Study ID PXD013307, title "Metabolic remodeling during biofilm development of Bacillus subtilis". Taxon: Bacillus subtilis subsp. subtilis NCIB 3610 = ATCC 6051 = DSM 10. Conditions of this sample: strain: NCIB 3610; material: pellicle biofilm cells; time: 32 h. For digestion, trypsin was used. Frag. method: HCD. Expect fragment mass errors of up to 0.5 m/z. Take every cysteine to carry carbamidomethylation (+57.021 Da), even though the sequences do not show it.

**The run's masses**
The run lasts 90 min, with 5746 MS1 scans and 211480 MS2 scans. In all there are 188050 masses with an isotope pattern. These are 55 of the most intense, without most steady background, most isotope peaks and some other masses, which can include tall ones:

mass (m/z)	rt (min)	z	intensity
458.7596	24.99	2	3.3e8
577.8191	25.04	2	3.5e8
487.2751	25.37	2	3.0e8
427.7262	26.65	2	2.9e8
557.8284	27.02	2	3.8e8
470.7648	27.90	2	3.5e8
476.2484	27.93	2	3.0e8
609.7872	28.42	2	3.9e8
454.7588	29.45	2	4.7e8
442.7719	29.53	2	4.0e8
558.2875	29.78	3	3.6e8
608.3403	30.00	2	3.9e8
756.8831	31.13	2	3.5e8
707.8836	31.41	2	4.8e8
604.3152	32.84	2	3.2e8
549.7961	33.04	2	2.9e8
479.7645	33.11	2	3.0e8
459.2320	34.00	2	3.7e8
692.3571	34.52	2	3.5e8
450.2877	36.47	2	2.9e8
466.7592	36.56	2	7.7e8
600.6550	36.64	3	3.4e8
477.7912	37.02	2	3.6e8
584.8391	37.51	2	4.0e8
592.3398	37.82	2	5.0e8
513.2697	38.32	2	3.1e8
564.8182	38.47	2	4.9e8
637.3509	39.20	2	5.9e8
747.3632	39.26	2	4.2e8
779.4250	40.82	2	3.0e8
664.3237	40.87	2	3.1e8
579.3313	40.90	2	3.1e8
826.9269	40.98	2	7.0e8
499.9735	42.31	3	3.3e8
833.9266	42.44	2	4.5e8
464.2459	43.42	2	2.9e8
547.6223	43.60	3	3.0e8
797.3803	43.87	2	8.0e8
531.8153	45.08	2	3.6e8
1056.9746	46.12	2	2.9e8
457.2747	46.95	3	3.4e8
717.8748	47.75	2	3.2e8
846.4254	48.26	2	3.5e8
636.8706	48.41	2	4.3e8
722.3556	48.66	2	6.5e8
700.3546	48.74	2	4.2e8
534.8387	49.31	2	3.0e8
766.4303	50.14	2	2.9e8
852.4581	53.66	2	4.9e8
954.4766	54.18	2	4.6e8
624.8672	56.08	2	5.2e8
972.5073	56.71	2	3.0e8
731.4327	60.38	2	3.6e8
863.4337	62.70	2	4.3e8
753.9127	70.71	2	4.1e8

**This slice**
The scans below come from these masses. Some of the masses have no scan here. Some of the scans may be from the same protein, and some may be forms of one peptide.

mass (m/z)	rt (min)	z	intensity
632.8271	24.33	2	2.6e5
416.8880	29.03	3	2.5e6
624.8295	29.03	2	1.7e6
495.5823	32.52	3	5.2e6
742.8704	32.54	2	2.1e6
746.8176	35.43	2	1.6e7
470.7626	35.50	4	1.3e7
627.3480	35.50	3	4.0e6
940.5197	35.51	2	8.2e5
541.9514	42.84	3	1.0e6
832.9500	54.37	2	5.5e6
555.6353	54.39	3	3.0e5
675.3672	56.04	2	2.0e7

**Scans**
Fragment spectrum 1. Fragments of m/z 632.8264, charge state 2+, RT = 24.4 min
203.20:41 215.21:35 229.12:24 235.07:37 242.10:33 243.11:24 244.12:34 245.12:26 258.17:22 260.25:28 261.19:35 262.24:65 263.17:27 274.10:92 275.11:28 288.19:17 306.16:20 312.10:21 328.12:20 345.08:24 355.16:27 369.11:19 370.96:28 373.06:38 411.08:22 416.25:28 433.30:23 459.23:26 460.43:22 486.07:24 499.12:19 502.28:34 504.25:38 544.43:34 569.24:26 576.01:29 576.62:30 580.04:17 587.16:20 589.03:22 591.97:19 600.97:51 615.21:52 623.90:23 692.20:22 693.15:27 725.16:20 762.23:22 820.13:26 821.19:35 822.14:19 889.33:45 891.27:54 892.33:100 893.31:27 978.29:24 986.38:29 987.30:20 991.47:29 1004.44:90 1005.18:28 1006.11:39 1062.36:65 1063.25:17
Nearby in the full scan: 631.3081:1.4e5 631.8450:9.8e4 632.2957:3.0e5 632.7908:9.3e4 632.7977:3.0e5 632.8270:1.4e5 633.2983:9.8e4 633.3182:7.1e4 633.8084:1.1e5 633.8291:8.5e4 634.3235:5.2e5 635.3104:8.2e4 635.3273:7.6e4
Assignment: IM(ox)DGSIKLEDK
ID confidence: very strong, 98%
Other contenders: none in contention
Source protein: Oligopeptide transport ATP-binding protein AppD (appD, P42064)
Fragment ions: 261.19 b2; 262.24 y2; 433.30 b4; 502.28 b9^2 or b5-18; 504.25 y4; 576.62 y10^2; 623.90 precursor-18^2; 889.33 y8; 986.38 b9-17 or y9-18; 1004.44 y9

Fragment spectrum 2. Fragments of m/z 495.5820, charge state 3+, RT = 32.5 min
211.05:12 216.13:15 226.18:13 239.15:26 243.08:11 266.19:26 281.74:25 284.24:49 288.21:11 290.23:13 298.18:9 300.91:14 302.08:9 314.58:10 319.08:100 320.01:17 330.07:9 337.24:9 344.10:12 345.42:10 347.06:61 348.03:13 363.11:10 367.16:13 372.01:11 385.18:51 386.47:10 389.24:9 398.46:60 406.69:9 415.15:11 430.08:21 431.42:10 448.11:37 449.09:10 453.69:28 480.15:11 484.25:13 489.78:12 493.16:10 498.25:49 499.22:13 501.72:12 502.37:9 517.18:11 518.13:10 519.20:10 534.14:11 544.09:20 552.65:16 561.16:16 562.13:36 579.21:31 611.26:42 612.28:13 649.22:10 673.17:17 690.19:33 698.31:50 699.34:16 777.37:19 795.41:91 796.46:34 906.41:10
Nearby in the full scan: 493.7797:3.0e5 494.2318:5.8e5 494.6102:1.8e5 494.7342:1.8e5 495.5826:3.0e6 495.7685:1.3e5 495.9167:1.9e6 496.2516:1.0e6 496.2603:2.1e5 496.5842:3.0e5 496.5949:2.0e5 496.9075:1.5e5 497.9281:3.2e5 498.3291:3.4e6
Assignment: CWTNQPSLLTHK
ID confidence: very strong, 99%
Other contenders: none in contention
Source protein: Oligopeptide transport ATP-binding protein AppD (appD, P42064)
Fragment ions: 284.24 y2; 319.08 a2; 347.06 b2; 367.16 y3-18; 385.18 y3; 398.46 y7^2; 430.08 b3-18; 448.11 b3; 449.09 b3 iso1; 489.78 precursor-18^3; 498.25 y4; 499.22 y4 iso1; 534.14 a4; 562.13 b4; 611.26 y5; 612.28 y5 iso1; 673.17 b5-17; 690.19 b5; 698.31 y6; 699.34 y6 iso1; 795.41 y7; 796.46 y7 iso1

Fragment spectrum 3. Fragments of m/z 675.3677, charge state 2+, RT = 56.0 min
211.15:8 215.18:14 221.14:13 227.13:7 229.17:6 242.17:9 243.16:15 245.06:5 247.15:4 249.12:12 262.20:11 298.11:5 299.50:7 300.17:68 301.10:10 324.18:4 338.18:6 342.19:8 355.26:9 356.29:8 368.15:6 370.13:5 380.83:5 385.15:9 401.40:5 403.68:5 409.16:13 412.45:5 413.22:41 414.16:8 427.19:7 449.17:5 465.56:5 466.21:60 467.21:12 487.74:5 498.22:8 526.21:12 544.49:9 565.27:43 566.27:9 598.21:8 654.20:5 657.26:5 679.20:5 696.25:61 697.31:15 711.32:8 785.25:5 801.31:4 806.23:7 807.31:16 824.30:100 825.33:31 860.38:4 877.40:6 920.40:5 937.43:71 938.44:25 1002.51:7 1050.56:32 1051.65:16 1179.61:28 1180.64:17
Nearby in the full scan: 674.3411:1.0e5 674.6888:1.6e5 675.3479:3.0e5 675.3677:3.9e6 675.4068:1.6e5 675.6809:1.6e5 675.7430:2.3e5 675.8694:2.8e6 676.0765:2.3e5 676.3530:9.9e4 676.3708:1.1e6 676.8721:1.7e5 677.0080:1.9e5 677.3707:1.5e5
Assignment: AVELLQMVGFSR
ID confidence: very strong, 99%
Other contenders: none in contention
Source protein: Oligopeptide transport ATP-binding protein AppD (appD, P42064)
Fragment ions: 245.06 y2-17; 262.20 y2; 300.17 b3; 385.15 a4; 409.16 y3; 413.22 b4; 414.16 b4 iso1; 449.17 y4-17; 466.21 y4; 467.21 y4 iso1; 498.22 a5; 526.21 b5; 565.27 y5; 566.27 y5 iso1; 654.20 b6; 679.20 y6-17; 696.25 y6; 697.31 y6 iso1; 785.25 b7; 807.31 y7-17; 824.30 y7; 825.33 y7 iso1; 920.40 y8-17; 937.43 y8; 938.44 y8 iso1; 1050.56 y9; 1051.65 y9 iso1; 1179.61 y10; 1180.64 y10 iso1

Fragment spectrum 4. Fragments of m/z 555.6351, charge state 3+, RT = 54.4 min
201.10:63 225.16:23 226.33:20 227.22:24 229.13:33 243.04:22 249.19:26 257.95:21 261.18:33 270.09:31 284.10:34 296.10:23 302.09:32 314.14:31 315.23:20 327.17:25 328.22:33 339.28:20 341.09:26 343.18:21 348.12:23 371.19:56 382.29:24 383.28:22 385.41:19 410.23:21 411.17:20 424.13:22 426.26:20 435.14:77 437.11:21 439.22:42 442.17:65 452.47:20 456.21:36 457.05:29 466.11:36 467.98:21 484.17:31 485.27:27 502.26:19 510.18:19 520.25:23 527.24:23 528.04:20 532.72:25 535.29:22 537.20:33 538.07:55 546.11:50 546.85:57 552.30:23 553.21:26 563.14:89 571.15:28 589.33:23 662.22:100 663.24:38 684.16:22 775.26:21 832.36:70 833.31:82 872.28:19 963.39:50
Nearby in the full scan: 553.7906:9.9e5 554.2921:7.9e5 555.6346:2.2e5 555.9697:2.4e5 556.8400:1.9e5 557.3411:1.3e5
Assignment: SITSLSIMGLVQSSGGK
ID confidence: very strong, 99%
Other contenders: none in contention
Source protein: Oligopeptide transport ATP-binding protein AppD (appD, P42064)
Fragment ions: 201.10 b2; 243.04 y3-18; 261.18 y3; 284.10 b3-18; 302.09 b3; 348.12 y4; 435.14 y5; 484.17 b5-18; 502.26 b5 or b10^2; 563.14 y6; 589.33 b6; 662.22 y7; 663.24 y7 iso1; 775.26 y8; 832.36 y9; 833.31 b8; 963.39 y10

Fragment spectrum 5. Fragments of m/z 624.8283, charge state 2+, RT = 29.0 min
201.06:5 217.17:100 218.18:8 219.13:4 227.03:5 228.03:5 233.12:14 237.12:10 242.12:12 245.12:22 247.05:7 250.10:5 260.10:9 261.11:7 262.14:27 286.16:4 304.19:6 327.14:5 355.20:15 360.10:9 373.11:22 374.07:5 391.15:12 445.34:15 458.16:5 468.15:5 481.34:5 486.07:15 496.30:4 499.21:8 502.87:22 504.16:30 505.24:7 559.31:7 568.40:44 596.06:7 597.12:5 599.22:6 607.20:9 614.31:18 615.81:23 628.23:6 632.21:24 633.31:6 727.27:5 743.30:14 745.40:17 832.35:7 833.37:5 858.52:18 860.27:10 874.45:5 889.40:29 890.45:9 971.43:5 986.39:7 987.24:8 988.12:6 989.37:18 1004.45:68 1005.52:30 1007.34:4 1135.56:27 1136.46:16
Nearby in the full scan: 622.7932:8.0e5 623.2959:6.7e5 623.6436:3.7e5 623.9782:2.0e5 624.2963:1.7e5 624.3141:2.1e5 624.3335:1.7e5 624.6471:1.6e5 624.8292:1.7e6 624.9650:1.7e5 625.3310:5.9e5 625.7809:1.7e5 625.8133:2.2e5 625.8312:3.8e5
Against scan 1, this peptide measures about 16.00 Da lighter. Shared peaks include that scan's y2, y8 and y9. Moved by the same mass, divided by the ion's charge: scan 1's b2 to 245.12, y10^2 to 568.40.
Assignment: IMDGSIKLEDK
ID confidence: very strong, 99%
Other contenders: none in contention
Source protein: Oligopeptide transport ATP-binding protein AppD (appD, P42064)
Fragment ions: 217.17 a2; 227.03 b2-18; 245.12 b2; 262.14 y2; 360.10 b3; 373.11 y3-18 or y6^2; 391.15 y3; 445.34 y8^2; 486.07 b5-18; 502.87 y9^2; 504.16 b5 or y4; 568.40 y10^2; 599.22 b6-18; 614.31 y5-18; 615.81 precursor-18^2; 632.21 y5; 633.31 y5 iso1; 745.40 y6 or b7; 832.35 y7; 833.37 y7 iso1; 858.52 b8; 889.40 y8; 890.45 y8 iso1; 986.39 y9-18; 1004.45 y9; 1005.52 y9 iso1; 1135.56 y10; 1136.46 y10 iso1

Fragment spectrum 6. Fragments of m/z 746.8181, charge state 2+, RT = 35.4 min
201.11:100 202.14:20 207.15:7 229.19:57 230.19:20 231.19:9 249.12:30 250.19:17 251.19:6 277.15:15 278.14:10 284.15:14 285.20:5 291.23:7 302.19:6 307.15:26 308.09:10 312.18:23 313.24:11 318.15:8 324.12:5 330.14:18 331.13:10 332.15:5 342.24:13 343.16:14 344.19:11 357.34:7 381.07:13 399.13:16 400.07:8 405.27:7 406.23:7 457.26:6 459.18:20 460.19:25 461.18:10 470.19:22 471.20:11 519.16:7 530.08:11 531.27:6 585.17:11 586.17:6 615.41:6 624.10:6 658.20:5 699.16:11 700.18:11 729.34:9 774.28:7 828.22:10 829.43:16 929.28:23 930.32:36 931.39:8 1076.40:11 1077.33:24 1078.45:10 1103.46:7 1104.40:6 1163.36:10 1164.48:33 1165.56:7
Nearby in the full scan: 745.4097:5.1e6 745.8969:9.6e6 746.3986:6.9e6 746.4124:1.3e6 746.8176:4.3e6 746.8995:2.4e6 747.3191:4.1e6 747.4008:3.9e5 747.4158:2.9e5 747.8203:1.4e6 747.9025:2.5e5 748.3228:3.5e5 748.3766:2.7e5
Assignment: DLTSFTENDYCK
ID confidence: very strong, 99%
Other contenders: none in contention
Source protein: Oligopeptide transport ATP-binding protein AppD (appD, P42064)
Fragment ions: 201.11 a2; 229.19 b2; 302.19 a3; 307.15 y2; 312.18 b3-18; 330.14 b3; 399.13 b4-18; 470.19 y3; 585.17 y4; 699.16 y5; 828.22 y6; 929.28 y7; 1076.40 y8; 1163.36 y9

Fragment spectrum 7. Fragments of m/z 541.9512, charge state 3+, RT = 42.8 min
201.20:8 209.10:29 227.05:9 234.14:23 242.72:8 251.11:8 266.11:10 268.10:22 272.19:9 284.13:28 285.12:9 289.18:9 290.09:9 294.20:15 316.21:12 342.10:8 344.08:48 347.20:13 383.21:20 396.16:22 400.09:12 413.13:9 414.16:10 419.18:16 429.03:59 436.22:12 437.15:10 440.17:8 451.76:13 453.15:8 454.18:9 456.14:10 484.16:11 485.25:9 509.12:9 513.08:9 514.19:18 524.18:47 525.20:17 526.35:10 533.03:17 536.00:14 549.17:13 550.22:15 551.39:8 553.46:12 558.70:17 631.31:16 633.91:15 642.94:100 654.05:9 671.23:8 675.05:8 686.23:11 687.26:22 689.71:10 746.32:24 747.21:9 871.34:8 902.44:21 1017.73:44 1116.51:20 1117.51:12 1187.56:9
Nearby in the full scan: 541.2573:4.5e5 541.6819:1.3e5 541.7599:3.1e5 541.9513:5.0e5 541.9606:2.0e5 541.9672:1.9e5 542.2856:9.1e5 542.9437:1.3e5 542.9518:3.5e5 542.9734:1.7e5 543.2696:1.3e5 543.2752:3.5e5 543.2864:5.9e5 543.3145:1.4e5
Assignment: EPIPAVDGVDFHISK
ID confidence: very strong, 99%
Other contenders: none in contention
Source protein: Oligopeptide transport ATP-binding protein AppD (appD, P42064)
Fragment ions: 209.10 b2-18; 227.05 b2; 234.14 y2; 242.72 y4^2; 316.21 y5^2; 347.20 y3; 419.18 b4-18; 429.03 y12^3; 440.17 b9^2; 451.76 y8^2; 484.16 y4; 536.00 precursor-18^3; 558.70 y10^2; 631.31 y5; 642.94 y12^2; 746.32 y6; 747.21 y6 iso1; 902.44 y8; 1116.51 y10; 1117.51 y10 iso1; 1187.56 y11

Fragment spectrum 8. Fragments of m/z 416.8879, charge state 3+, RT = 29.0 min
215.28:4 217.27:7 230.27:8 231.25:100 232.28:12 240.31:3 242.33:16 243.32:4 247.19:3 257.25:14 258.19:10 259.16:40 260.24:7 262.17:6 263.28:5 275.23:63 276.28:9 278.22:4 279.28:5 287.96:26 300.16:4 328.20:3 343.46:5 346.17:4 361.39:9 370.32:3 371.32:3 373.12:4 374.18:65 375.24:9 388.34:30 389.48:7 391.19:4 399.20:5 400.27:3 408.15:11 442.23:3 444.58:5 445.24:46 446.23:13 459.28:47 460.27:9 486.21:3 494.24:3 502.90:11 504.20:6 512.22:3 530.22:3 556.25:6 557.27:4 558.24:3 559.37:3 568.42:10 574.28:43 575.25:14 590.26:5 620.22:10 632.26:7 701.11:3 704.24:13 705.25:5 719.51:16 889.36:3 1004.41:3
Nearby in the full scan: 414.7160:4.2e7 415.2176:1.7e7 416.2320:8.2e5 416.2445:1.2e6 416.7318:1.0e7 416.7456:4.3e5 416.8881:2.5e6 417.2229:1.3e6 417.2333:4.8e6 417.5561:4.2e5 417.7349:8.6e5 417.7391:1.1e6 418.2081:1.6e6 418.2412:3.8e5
The same neutral mass as scan 5, in a different charge state and at about the same time. Shared peaks include that scan's y2, y3, y5, y8, y8^2, y9, y9^2 and y10^2.
Assignment: IMDGSIKLEDK
ID confidence: strong, 95%
Other contenders: none in contention
Source protein: Oligopeptide transport ATP-binding protein AppD (appD, P42064)
Fragment ions: 262.17 y2; 374.18 y3-17; 375.24 y3-17 iso1; 391.19 y3; 399.20 b4-18; 445.24 y8^2; 502.90 y9^2; 568.42 y10^2; 632.26 y5; 889.36 y8; 1004.41 y9

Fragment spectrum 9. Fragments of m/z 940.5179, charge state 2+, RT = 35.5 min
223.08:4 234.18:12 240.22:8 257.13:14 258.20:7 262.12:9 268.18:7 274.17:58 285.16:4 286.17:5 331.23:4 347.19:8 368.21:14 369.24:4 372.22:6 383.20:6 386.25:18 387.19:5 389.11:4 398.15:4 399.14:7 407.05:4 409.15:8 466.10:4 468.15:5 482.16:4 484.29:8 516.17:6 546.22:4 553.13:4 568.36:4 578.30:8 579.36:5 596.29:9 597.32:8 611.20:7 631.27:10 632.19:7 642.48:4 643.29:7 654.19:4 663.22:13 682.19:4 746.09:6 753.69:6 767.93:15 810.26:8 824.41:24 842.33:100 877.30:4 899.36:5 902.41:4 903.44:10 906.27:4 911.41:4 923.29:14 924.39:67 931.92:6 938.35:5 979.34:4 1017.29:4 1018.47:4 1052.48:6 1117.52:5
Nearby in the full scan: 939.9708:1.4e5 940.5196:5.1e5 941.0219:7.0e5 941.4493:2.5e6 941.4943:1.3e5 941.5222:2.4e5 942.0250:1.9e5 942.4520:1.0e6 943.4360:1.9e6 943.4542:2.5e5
Compared with scan 7, this peptide measures about 256.19 Da heavier. Shared peaks include scan 7's y2, y3, y4, y5 and y8.
Assignment: KKEPIPAVDGVDFHISK
ID confidence: very strong, 99%
Other contenders: none in contention
Source protein: Oligopeptide transport ATP-binding protein AppD (appD, P42064)
Fragment ions: 234.18 y2; 240.22 b2-17; 257.13 b2; 347.19 y3; 368.21 b3-18; 386.25 b3; 387.19 b3 iso1; 484.29 y4; 568.36 a5; 578.30 b5-18; 596.29 b5; 631.27 y5; 824.41 b15^2; 902.41 y8; 1117.52 b11-17

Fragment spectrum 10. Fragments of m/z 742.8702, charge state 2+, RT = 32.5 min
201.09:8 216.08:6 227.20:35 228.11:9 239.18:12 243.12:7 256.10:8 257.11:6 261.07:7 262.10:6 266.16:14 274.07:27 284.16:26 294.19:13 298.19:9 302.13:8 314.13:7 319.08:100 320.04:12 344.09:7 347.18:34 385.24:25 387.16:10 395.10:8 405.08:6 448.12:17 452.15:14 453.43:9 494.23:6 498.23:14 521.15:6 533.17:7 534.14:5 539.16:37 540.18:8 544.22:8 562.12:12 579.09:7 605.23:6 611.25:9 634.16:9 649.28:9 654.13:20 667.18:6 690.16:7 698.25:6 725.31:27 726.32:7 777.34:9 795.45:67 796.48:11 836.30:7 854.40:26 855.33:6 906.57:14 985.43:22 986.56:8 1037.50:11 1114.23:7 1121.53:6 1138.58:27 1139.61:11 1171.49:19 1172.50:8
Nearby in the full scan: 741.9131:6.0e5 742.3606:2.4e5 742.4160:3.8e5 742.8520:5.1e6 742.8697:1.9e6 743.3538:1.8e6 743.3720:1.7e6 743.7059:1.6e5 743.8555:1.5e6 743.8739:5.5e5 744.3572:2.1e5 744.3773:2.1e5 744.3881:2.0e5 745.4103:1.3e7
Same neutral mass as scan 2, at another charge and at about the same time. The peaks in common include that scan's b4, b5, y2, y3, y4, y5, y6 and y7.
Assignment: CWTNQPSLLTHK
ID confidence: very strong, 99%
Other contenders: none in contention
Source protein: Oligopeptide transport ATP-binding protein AppD (appD, P42064)
Fragment ions: 266.16 y2-18; 284.16 y2; 319.08 a2; 347.18 b2; 385.24 y3; 448.12 b3; 453.43 y8-18^2; 498.23 y4; 544.22 b4-18; 562.12 b4; 611.25 y5; 690.16 b5; 698.25 y6; 795.45 y7; 796.48 y7 iso1; 906.57 y8-17; 1037.50 y9; 1121.53 y10-17; 1138.58 y10; 1139.61 y10 iso1

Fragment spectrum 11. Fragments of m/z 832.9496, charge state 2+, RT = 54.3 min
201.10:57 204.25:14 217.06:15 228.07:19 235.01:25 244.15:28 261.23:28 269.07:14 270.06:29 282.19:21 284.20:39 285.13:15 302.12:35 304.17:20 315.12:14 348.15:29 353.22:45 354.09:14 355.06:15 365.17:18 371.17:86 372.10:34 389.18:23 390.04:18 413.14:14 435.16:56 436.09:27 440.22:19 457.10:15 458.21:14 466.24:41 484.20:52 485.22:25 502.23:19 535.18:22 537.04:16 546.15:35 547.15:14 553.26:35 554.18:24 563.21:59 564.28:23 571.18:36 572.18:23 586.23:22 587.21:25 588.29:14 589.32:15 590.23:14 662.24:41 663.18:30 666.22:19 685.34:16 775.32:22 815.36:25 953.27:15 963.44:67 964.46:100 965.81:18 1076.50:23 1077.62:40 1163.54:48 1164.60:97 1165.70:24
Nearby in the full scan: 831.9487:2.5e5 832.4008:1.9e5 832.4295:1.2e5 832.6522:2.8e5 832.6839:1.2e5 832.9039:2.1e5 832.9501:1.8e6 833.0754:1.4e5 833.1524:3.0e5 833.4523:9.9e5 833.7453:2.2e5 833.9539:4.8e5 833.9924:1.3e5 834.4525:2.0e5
The same neutral mass as scan 4, at another charge and at about the same time. Shared peaks include that scan's b6, y3, y4, y5, y6, y7, y8 and y10.
Assignment: SITSLSIMGLVQSSGGK
ID confidence: very strong, 99%
Other contenders: none in contention
Source protein: Oligopeptide transport ATP-binding protein AppD (appD, P42064)
Fragment ions: 201.10 b2; 261.23 y3; 284.20 b3-18; 302.12 b3; 348.15 y4; 371.17 b4-18; 389.18 b4; 435.16 y5; 484.20 b5-18; 502.23 b5; 546.15 y6-17; 547.15 y6-17 iso1; 563.21 y6; 564.28 y6 iso1; 571.18 b6-18; 589.32 b6; 662.24 y7; 775.32 y8; 815.36 b8-18 or y9-17; 963.44 y10; 1076.50 y11; 1163.54 y12

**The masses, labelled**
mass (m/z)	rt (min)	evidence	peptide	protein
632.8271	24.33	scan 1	IM(ox)DGSIKLEDK	appD
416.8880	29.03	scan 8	IMDGSIKLEDK	appD
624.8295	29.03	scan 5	IMDGSIKLEDK	appD
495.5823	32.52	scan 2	CWTNQPSLLTHK	appD
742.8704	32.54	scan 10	CWTNQPSLLTHK	appD
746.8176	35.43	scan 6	DLTSFTENDYCK	appD
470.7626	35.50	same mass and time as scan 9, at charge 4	KKEPIPAVDGVDFHISK	appD
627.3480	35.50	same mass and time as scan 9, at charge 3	KKEPIPAVDGVDFHISK	appD
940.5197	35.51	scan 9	KKEPIPAVDGVDFHISK	appD
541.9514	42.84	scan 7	EPIPAVDGVDFHISK	appD
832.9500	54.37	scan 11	SITSLSIMGLVQSSGGK	appD
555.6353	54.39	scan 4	SITSLSIMGLVQSSGGK	appD
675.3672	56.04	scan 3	AVELLQMVGFSR	appD

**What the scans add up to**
- Scans 1, 2, 3, 4, 5, 6, 7, 8, 9, 10 and 11: 7 peptides of Oligopeptide transport ATP-binding protein AppD (appD, P42064). These scans cover residues 17-33, 48-87, 133-144 and 299-310 of its 328 residues.